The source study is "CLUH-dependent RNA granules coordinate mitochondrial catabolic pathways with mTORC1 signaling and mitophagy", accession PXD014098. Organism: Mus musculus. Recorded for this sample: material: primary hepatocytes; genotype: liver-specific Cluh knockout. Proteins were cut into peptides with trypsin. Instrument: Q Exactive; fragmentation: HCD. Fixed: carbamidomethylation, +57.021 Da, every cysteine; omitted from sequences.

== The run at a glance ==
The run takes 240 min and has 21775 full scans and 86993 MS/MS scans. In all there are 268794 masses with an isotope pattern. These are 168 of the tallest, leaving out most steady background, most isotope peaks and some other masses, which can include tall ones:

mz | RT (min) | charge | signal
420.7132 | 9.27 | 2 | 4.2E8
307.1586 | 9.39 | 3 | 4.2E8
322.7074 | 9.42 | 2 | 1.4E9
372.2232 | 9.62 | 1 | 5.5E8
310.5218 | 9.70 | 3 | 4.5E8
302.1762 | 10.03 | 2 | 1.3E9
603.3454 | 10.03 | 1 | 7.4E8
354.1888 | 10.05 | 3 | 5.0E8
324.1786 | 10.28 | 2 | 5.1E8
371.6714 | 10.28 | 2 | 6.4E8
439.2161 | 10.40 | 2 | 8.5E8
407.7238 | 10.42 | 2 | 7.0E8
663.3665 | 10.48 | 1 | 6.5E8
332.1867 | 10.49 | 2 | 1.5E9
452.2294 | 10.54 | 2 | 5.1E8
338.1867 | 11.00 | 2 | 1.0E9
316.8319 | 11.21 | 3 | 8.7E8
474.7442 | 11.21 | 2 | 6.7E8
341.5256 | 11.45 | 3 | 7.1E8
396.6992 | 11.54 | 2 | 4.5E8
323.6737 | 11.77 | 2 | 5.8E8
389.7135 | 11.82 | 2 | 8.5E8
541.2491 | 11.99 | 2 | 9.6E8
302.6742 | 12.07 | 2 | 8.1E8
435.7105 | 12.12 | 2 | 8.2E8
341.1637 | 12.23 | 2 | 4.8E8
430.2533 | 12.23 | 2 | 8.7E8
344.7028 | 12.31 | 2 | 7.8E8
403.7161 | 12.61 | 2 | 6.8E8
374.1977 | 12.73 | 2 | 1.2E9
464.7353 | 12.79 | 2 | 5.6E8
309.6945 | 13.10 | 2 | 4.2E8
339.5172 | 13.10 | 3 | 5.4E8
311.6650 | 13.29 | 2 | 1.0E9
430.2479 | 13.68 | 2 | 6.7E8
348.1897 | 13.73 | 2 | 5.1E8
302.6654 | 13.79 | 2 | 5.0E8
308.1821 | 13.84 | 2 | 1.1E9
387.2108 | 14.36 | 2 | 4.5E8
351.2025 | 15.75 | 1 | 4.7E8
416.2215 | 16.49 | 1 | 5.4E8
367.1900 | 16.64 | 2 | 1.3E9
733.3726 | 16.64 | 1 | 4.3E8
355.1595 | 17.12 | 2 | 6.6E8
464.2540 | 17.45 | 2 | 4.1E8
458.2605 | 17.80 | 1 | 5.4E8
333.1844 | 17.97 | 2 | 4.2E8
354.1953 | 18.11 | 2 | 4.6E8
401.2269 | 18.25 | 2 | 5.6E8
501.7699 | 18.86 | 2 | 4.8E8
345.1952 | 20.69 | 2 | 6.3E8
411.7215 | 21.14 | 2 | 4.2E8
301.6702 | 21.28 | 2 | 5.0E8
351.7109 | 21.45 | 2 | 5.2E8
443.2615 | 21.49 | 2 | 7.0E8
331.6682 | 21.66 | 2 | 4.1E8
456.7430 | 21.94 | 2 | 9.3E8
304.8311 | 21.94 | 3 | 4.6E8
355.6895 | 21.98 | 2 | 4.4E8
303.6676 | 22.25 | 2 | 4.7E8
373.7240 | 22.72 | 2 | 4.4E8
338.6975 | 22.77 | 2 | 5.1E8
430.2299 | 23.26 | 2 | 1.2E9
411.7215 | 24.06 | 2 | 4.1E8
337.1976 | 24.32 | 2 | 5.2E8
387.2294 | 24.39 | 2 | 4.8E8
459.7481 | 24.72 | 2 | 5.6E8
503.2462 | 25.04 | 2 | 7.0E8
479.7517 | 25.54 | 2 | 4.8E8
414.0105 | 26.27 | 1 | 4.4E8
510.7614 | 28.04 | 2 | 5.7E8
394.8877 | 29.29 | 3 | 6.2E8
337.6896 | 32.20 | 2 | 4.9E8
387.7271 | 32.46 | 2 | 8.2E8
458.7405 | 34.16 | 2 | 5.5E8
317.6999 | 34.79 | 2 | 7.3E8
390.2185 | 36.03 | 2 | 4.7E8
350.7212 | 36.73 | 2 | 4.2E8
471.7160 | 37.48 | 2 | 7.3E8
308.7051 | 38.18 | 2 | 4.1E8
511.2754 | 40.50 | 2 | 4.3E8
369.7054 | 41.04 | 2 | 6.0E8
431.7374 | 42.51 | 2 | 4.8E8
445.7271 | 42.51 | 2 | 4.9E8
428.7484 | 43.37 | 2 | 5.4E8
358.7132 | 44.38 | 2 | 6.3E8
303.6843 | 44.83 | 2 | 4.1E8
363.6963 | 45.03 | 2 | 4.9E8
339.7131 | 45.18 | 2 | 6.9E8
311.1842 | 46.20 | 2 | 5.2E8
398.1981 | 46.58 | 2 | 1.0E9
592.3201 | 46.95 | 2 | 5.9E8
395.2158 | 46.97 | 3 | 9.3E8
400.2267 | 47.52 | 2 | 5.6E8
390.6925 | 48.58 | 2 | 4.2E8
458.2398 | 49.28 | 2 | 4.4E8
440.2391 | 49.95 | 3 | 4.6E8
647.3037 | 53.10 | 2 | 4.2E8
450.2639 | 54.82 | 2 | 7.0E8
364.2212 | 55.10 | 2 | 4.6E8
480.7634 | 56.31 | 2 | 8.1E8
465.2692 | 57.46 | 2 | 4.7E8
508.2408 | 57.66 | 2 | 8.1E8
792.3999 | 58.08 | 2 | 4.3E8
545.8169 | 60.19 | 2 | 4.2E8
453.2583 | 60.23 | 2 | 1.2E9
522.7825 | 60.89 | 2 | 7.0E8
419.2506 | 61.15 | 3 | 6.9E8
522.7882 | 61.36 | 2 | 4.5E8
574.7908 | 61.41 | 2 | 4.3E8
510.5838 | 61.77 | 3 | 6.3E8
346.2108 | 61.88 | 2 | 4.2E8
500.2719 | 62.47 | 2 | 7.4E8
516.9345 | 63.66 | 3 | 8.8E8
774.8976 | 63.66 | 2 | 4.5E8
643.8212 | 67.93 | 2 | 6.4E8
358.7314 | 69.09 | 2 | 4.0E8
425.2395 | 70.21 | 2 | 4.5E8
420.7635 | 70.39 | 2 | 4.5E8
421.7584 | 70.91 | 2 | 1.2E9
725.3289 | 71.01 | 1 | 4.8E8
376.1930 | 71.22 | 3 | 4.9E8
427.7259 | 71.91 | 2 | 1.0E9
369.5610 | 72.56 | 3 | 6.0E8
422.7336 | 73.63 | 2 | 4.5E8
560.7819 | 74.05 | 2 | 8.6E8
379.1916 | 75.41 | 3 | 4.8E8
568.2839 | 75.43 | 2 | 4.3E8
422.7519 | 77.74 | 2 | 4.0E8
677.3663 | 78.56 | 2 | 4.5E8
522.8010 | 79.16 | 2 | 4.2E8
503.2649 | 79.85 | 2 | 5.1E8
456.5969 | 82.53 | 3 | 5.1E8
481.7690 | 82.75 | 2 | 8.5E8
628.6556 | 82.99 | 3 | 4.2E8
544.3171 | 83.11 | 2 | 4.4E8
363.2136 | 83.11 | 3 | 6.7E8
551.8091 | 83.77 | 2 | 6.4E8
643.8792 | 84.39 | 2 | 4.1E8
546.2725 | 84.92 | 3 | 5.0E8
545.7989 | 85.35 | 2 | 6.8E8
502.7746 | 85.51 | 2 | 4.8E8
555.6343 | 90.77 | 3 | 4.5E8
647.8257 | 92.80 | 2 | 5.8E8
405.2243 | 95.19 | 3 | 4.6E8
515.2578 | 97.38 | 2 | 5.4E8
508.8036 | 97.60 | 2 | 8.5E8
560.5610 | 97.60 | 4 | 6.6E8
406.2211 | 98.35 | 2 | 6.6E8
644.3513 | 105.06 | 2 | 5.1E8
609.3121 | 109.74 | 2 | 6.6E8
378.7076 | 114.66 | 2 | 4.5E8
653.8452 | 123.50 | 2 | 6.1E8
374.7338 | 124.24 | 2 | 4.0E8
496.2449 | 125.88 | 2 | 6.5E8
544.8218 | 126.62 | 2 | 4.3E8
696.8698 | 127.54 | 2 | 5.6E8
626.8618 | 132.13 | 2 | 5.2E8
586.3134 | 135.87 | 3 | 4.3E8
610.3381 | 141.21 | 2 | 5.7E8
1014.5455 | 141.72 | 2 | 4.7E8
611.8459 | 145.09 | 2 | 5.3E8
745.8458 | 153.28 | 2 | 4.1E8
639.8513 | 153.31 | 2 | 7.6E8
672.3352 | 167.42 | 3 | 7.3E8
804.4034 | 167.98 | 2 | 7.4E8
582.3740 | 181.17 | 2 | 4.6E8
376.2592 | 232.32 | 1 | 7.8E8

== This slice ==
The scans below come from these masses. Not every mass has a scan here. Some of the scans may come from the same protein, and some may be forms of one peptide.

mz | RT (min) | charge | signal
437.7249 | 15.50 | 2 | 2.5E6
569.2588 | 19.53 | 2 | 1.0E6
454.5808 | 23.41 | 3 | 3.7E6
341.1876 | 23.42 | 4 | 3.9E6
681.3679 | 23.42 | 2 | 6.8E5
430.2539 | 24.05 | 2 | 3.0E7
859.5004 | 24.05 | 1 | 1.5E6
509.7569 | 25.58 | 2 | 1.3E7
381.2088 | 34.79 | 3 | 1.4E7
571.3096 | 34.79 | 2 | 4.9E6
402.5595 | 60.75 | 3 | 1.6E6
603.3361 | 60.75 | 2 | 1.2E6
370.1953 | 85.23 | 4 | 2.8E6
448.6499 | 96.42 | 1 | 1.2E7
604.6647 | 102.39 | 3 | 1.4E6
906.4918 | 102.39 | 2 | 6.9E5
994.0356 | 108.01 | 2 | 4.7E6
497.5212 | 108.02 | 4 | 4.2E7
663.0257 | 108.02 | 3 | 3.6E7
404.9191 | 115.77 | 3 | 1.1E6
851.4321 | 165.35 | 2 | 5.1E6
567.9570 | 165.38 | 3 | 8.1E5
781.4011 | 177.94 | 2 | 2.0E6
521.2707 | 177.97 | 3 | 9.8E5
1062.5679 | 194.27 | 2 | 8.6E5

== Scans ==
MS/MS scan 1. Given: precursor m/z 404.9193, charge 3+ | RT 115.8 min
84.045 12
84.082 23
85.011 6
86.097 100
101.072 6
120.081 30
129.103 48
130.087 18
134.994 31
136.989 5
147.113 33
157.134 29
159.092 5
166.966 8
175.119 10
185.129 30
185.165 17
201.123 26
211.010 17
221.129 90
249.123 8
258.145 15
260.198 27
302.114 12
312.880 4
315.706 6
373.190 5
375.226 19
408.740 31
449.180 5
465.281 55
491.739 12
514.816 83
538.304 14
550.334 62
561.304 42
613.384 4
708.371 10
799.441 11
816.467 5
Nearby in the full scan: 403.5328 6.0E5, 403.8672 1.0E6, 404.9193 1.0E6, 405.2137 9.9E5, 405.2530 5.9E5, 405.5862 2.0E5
Peptide: LAVIGEVLSRR - secure, 99%
Protein: Mitofusin-1 (Mfn1, Q811U4)
Identified fragments: 86.097 -> imm(L/I), 514.816 -> y9^2, 550.334 -> y10^2, 465.281 -> y8^2, 408.740 -> y7^2, 185.129 -> b2, 157.134 -> a2, 201.123 -> int(LS), 84.045 -> imm(E-H2O), 799.441 -> y7-NH3, 175.119 -> y1, 315.706 -> y5^2, 816.467 -> y7, 613.384 -> y5-NH3

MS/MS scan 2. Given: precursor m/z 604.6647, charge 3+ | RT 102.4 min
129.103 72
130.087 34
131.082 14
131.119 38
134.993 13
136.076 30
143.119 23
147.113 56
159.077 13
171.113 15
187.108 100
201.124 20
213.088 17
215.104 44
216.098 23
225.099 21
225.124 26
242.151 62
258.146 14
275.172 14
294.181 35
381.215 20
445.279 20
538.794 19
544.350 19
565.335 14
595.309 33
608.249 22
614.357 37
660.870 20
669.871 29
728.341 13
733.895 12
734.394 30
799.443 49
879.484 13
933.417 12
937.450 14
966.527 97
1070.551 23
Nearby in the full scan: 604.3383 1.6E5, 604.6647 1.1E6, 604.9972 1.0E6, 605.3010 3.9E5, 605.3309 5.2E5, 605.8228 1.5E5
Peptide: DVLQEPKTEDIVAVQK - probable, 90%
Protein: Neprilysin (Mme, Q61391)
Identified fragments: 187.108 -> a2, 129.103 -> y1-H2O, 147.113 -> y1, 799.443 -> y14^2, 215.104 -> b2, 614.357 -> y11^2, 130.087 -> y1-NH3, 734.394 -> y13-NH3^2, 669.871 -> y12-H2O^2, 445.279 -> y4, 544.350 -> y5, 258.146 -> y2-NH3, 275.172 -> y2, 733.895 -> y13-H2O^2

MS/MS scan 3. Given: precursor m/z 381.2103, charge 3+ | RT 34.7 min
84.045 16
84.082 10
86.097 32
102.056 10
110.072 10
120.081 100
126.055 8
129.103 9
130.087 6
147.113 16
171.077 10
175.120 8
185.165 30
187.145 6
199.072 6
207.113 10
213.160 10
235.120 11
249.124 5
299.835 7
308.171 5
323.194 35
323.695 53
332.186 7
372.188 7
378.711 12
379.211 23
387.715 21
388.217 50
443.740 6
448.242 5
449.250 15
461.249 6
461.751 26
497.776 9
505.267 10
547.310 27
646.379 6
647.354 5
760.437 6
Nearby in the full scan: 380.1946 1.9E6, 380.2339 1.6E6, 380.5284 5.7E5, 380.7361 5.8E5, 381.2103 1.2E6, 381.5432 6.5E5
Peptide: FPHLSQERK - secure, 99%
Protein: Large ribosomal subunit protein uL29m (Mrpl47, Q8K2Y7)
Identified fragments: 120.081 -> imm(F), 86.097 -> imm(L/I), 84.045 -> imm(E-H2O), 147.113 -> y1, 449.250 -> y7^2, 102.056 -> imm(E), 110.072 -> imm(H), 84.082 -> imm(K-NH3), 497.776 -> y8^2, 129.103 -> y1-H2O, 332.186 -> y8^3, 299.835 -> y7^3, 760.437 -> y6, 130.087 -> y1-NH3, 647.354 -> y5

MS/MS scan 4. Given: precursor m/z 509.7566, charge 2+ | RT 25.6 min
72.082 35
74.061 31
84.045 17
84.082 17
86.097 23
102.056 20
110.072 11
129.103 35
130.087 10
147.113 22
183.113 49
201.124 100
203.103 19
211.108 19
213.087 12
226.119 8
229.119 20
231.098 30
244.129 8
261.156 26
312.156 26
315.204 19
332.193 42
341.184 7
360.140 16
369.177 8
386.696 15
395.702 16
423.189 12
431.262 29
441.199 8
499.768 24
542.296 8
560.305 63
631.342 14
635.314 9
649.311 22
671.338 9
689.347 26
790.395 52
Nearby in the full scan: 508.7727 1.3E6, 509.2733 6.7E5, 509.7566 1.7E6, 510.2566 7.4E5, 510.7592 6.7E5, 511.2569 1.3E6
Peptide: EVTEEVANK - secure, 99%
Protein: Mitofusin-1 (Mfn1, Q811U4)
Identified fragments: 201.124 -> a2, 560.305 -> y5, 790.395 -> y7, 332.193 -> y3, 129.103 -> y1-H2O, 72.082 -> imm(V), 74.061 -> imm(T), 231.098 -> int(TE), 431.262 -> y4, 689.347 -> y6, 261.156 -> y2, 312.156 -> b3-H2O, 147.113 -> y1, 102.056 -> a1, 229.119 -> b2, 211.108 -> b2-H2O, 203.103 -> int(TE-CO), 84.045 -> imm(E-H2O), 84.082 -> imm(K-NH3), 360.140 -> int(TEE), 395.702 -> y7^2, 386.696 -> y7-H2O^2, 213.087 -> int(TE-H2O), 130.087 -> y1-NH3, 671.338 -> y6-H2O, 542.296 -> y5-H2O, 244.129 -> y2-NH3, 441.199 -> b4-H2O

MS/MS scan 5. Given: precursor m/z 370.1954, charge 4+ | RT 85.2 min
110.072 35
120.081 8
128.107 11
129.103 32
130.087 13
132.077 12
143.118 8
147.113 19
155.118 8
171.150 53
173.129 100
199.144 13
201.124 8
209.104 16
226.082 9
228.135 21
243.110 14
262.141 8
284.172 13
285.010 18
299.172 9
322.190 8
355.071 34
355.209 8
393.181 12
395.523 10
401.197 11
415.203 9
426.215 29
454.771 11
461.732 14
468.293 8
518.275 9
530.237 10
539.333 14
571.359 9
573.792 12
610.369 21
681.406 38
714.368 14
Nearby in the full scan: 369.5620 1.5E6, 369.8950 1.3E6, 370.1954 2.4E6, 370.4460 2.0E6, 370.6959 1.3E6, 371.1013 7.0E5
Peptide: TVNQLAHALHMDK - secure, 99%
Protein: Mitofusin-1 (Mfn1, Q811U4)
Identified fragments: 173.129 -> a2, 110.072 -> imm(H), 129.103 -> y1-H2O, 426.215 -> y7^2, 147.113 -> y1, 209.104 -> int(AH), 714.368 -> y6, 461.732 -> y8^2, 243.110 -> int(NQ), 130.087 -> y1-NH3, 393.181 -> y3, 573.792 -> y10-NH3^2, 530.237 -> y4, 518.275 -> y9^2, 201.124 -> b2, 262.141 -> y2, 322.190 -> int(LAH)
Further peaks fit a co-eluting peptide: VVAGVAAALAHK (3+), giving 199.144 -> b2, 284.172 -> y2, 355.209 -> y3, 468.293 -> y4, 539.333 -> y5, 610.369 -> y6, 681.406 -> y7

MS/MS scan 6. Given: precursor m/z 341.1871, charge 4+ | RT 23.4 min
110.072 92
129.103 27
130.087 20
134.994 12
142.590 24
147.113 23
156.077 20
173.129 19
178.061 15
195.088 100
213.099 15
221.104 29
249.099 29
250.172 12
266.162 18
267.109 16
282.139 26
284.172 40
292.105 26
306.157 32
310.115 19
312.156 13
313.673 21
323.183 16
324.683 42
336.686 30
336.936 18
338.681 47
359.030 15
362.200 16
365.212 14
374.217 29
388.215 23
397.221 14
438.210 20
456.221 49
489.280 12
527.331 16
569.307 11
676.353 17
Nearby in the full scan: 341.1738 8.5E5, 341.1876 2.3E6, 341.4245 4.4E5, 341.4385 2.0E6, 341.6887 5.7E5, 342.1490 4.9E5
Peptide: EHTGRLVIGDHK - probable, 90%
Protein: Small acidic protein (Smap, Q9R0P4)
Identified fragments: 110.072 -> imm(H), 456.221 -> y4, 338.681 -> b6-H2O^2, 284.172 -> y2, 336.686 -> parent-H2O^4, 249.099 -> b2-H2O, 129.103 -> y1-H2O, 282.139 -> b5-H2O^2, 142.590 -> y2^2, 147.113 -> y1, 388.215 -> b7-H2O^2, 130.087 -> y1-NH3, 438.210 -> y4-H2O, 310.115 -> int(GDH), 336.936 -> parent-H2O^4 13C, 266.162 -> y2-H2O, 676.353 -> b6-H2O, 267.109 -> b2, 397.221 -> b7^2, 489.280 -> y9-NH3^2, 569.307 -> y5

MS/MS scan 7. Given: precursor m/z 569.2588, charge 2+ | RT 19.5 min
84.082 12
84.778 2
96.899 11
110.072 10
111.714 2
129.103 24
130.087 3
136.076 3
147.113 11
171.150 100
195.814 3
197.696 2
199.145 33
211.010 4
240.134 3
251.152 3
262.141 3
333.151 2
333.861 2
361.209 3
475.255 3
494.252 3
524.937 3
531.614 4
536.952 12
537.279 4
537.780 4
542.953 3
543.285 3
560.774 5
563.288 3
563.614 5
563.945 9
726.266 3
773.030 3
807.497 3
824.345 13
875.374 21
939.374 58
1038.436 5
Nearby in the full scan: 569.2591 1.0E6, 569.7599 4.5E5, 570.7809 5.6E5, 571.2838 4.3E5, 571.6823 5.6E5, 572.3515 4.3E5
Peptide: VVDSM[+15.9949]DNVDK - secure, 99%
Protein: Large ribosomal subunit protein uL29m (Mrpl47, Q8K2Y7)
Identified fragments: 171.150 -> a2, 939.374 -> y8, 199.145 -> b2, 129.103 -> y1-H2O, 875.374 -> y8-CH4SO, 824.345 -> y7, 84.082 -> imm(K-NH3), 147.113 -> y1, 1038.436 -> y9, 475.255 -> y4, 130.087 -> y1-NH3, 361.209 -> y3, 262.141 -> y2

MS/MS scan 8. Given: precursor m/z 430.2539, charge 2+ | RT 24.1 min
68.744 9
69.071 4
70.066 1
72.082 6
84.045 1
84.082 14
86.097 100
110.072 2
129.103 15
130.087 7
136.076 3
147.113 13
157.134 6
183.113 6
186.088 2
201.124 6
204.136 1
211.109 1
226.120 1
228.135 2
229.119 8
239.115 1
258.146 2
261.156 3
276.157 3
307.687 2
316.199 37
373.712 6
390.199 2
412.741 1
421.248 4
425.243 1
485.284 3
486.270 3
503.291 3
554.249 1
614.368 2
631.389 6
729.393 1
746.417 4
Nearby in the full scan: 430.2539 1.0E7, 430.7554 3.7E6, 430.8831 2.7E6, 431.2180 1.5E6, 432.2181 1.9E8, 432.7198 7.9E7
Peptide: IDTRLNK - probable, 95%
Protein: Large ribosomal subunit protein eL31 (Rpl31, P62900)
Identified fragments: 86.097 -> imm(L/I), 316.199 -> y5^2, 129.103 -> y1-H2O, 84.082 -> imm(K-NH3), 147.113 -> y1, 229.119 -> b2, 130.087 -> y1-NH3, 201.124 -> a2, 631.389 -> y5, 373.712 -> y6^2, 746.417 -> y6, 421.248 -> parent-H2O^2, 486.270 -> b4, 261.156 -> y2, 485.284 -> int(TRLN), 228.135 -> int(LN), 614.368 -> y5-NH3, 307.687 -> y5-NH3^2, 211.109 -> b2-H2O, 729.393 -> y6-NH3

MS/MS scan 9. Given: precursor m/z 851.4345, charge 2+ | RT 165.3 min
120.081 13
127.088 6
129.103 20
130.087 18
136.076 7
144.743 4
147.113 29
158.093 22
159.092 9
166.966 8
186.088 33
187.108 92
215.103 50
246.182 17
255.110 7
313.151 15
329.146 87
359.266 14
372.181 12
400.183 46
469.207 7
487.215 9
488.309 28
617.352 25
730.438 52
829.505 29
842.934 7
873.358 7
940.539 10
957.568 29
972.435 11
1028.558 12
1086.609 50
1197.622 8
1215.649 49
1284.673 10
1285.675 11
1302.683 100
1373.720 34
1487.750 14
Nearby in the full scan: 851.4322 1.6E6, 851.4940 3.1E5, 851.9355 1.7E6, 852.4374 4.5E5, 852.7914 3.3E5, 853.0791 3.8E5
Peptide: DVNASEEQVLEEIVK - secure, 99%
Protein: Acyl-CoA synthetase short-chain family member 3, mitochondrial (Acss3, Q14DH7)
Identified fragments: 1302.683 -> y11, 187.108 -> a2, 329.146 -> b3, 730.438 -> y6, 1086.609 -> y9, 215.103 -> b2, 1215.649 -> y10, 400.183 -> b4, 1373.720 -> y12, 186.088 -> int(NA), 829.505 -> y7, 957.568 -> y8, 147.113 -> y1, 488.309 -> y4, 617.352 -> y5, 158.093 -> int(NA-CO), 129.103 -> y1-H2O, 130.087 -> y1-NH3, 246.182 -> y2, 359.266 -> y3, 1487.750 -> y13, 1285.675 -> y11-H2O 13C, 972.435 -> b9, 1284.673 -> y11-H2O, 940.539 -> y8-NH3, 487.215 -> b5, 469.207 -> b5-H2O, 873.358 -> b8

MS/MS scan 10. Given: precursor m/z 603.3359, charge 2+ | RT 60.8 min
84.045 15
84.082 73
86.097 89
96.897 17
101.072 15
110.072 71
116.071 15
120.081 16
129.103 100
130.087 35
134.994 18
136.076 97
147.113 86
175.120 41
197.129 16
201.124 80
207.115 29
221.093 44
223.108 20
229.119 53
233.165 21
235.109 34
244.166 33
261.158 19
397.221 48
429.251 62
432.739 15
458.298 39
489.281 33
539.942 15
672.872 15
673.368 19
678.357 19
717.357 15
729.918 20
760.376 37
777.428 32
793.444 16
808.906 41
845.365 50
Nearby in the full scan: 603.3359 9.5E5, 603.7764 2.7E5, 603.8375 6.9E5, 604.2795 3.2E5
Peptide: DILAHQVPNAK - secure, 99%
Protein: Ribosome biogenesis protein NOP53 (Nop53, Q8BK35)
Identified fragments: 129.103 -> y1-H2O, 86.097 -> imm(L/I), 147.113 -> y1, 201.124 -> a2, 84.082 -> imm(K-NH3), 110.072 -> imm(H), 429.251 -> y4, 229.119 -> b2, 397.221 -> y7^2, 130.087 -> y1-NH3, 489.281 -> y9^2, 777.428 -> b7, 678.357 -> b6, 197.129 -> int(VP), 84.045 -> imm(Q-NH3), 101.072 -> imm(Q), 432.739 -> y8^2

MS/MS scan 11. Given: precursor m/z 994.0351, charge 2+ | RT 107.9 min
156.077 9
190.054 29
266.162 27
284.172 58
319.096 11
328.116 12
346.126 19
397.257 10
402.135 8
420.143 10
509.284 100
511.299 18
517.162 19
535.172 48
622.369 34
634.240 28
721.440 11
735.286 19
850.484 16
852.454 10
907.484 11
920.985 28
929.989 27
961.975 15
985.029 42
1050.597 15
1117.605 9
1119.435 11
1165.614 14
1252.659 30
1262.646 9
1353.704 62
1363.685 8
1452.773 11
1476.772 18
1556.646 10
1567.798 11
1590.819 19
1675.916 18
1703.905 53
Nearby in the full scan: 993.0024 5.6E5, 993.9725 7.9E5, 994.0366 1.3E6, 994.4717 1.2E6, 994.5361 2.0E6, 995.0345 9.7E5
Peptide: SAINEVVTREYTINIHK - probable, 90%
Protein: Large ribosomal subunit protein eL31 (Rpl31, P62900)
Identified fragments: 284.172 -> y2, 1703.905 -> b15, 985.029 -> parent-H2O^2, 920.985 -> b16^2, 266.162 -> y2-H2O, 1590.819 -> b14, 1675.916 -> a15, 511.299 -> y4, 1476.772 -> b13, 852.454 -> b15^2, 397.257 -> y3, 1262.646 -> b11, 1363.685 -> b12

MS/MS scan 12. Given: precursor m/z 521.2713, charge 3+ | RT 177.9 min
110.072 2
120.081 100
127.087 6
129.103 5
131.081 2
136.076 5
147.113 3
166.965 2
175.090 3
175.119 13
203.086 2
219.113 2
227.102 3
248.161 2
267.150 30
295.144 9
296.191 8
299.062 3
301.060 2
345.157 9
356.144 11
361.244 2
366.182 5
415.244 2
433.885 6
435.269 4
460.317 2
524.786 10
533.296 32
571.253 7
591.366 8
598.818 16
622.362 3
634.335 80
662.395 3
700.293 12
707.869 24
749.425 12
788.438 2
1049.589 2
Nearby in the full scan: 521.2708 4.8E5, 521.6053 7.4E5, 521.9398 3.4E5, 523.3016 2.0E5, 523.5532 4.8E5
Peptide: FFAMPYVDRFIR - secure, 99%
Protein: Large ribosomal subunit protein uL29m (Mrpl47, Q8K2Y7)
Identified fragments: 120.081 -> imm(F), 634.335 -> y10^2, 533.296 -> y8^2, 267.150 -> a2, 707.869 -> y11^2, 598.818 -> y9^2, 175.119 -> y1, 524.786 -> y8-NH3^2, 295.144 -> b2, 296.191 -> y4^2, 366.182 -> b3, 136.076 -> imm(Y), 435.269 -> y3, 175.090 -> int(AM-CO), 788.438 -> y6-NH3, 203.086 -> int(AM), 219.113 -> int(FA)

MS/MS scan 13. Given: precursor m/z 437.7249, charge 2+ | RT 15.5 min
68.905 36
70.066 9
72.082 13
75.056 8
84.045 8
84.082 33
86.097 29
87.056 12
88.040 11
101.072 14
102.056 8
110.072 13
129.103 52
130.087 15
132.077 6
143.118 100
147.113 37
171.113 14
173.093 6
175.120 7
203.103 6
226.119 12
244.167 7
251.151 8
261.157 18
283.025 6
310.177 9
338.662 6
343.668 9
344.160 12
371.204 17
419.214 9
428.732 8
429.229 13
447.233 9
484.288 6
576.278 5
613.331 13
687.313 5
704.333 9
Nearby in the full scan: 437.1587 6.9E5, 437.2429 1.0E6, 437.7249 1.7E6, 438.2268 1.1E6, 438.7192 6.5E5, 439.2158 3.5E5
Peptide: GIQEHYK - secure, 98%
Protein: LYR motif-containing protein 9 (Lyrm9, Q3UN90)
Identified fragments: 143.118 -> a2, 129.103 -> y1-H2O, 147.113 -> y1, 84.082 -> imm(K-NH3), 86.097 -> imm(L/I), 130.087 -> y1-NH3, 101.072 -> imm(Q), 171.113 -> b2, 110.072 -> imm(H), 344.160 -> y5-NH3^2, 343.668 -> y5-H2O^2, 447.233 -> y3, 704.333 -> y5, 310.177 -> y2, 102.056 -> imm(E), 84.045 -> imm(E-H2O), 576.278 -> y4, 687.313 -> y5-NH3

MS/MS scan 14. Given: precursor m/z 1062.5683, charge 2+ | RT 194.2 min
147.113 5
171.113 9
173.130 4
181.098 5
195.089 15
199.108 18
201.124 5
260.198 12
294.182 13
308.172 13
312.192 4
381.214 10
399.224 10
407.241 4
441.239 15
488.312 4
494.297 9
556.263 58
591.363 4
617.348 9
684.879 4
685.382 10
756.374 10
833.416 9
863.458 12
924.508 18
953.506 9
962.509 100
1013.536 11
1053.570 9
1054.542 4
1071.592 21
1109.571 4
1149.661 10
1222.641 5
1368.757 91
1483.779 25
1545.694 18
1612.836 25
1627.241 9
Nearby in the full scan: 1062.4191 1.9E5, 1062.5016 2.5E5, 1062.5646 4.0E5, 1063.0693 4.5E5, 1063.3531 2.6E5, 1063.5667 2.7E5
Peptide: VTPTIEDPSIFGHIEEVLK - secure, 99%
Protein: Acyl-CoA synthetase short-chain family member 3, mitochondrial (Acss3, Q14DH7)
Identified fragments: 962.509 -> y17^2, 1368.757 -> y12, 556.263 -> int(PTIED), 1612.836 -> y14, 1483.779 -> y13, 1071.592 -> y9, 199.108 -> int(TP), 924.508 -> y8, 195.089 -> int(GH), 294.182 -> int(PTI-H2O), 308.172 -> int(GHI), 863.458 -> y15^2, 260.198 -> y2, 399.224 -> b4, 381.214 -> b4-H2O, 756.374 -> b7, 953.506 -> y17-H2O^2, 171.113 -> int(TP-CO), 494.297 -> b5-H2O, 1053.570 -> parent-H2O^2, 617.348 -> y5, 201.124 -> b2, 147.113 -> y1, 181.098 -> int(TP-H2O), 684.879 -> y12^2, 312.192 -> int(PTI), 173.130 -> a2, 488.312 -> y4

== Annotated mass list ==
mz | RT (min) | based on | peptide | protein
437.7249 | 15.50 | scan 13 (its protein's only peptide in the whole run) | GIQEHYK | Lyrm9 (rests on one peptide)
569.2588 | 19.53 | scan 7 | VVDSM[+15.9949]DNVDK | Mrpl47
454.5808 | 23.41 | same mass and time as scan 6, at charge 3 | EHTGRLVIGDHK | Smap
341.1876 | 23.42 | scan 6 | EHTGRLVIGDHK | Smap
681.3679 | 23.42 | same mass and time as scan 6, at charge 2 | EHTGRLVIGDHK | Smap
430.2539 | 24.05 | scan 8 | IDTRLNK | Rpl31
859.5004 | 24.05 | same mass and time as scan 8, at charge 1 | IDTRLNK | Rpl31
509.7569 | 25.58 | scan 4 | EVTEEVANK | Mfn1
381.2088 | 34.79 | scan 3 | FPHLSQERK | Mrpl47
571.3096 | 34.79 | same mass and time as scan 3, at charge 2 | FPHLSQERK | Mrpl47
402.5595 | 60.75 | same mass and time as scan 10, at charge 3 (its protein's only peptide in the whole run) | DILAHQVPNAK | Nop53 (rests on one peptide)
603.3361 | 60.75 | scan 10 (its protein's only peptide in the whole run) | DILAHQVPNAK | Nop53 (rests on one peptide)
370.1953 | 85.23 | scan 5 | TVNQLAHALHMDK | Mfn1
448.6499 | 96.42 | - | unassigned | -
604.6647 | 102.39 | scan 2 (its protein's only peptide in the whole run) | DVLQEPKTEDIVAVQK | Mme (rests on one peptide)
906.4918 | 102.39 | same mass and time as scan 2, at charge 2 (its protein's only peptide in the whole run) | DVLQEPKTEDIVAVQK | Mme (rests on one peptide)
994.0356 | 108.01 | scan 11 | SAINEVVTREYTINIHK | Rpl31
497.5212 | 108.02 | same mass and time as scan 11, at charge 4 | SAINEVVTREYTINIHK | Rpl31
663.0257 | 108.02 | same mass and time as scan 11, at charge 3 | SAINEVVTREYTINIHK | Rpl31
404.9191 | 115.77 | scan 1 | LAVIGEVLSRR | Mfn1
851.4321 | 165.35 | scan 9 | DVNASEEQVLEEIVK | Acss3
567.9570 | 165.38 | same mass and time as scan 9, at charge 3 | DVNASEEQVLEEIVK | Acss3
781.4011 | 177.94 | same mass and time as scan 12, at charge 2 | FFAMPYVDRFIR | Mrpl47
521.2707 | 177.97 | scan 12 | FFAMPYVDRFIR | Mrpl47
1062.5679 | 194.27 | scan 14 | VTPTIEDPSIFGHIEEVLK | Acss3

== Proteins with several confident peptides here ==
- Scans 1, 4 and 5: 3 peptides of Mitofusin-1 (Mfn1, Q811U4). These scans cover residues 64-74, 138-150 and 400-408 of its 741 residues.
- Scans 3, 7 and 12: 3 peptides of Large ribosomal subunit protein uL29m (Mrpl47, Q8K2Y7). These scans cover residues 137-146, 201-212 and 240-248 of its 252 residues.
- Scans 8 and 11: 2 peptides of Large ribosomal subunit protein eL31 (Rpl31, P62900). These scans cover residues 15-31 and 64-70 of its 125 residues.
- Scans 9 and 14: 2 peptides of Acyl-CoA synthetase short-chain family member 3, mitochondrial (Acss3, Q14DH7). These scans cover residues 602-616 and 661-679 of its 682 residues.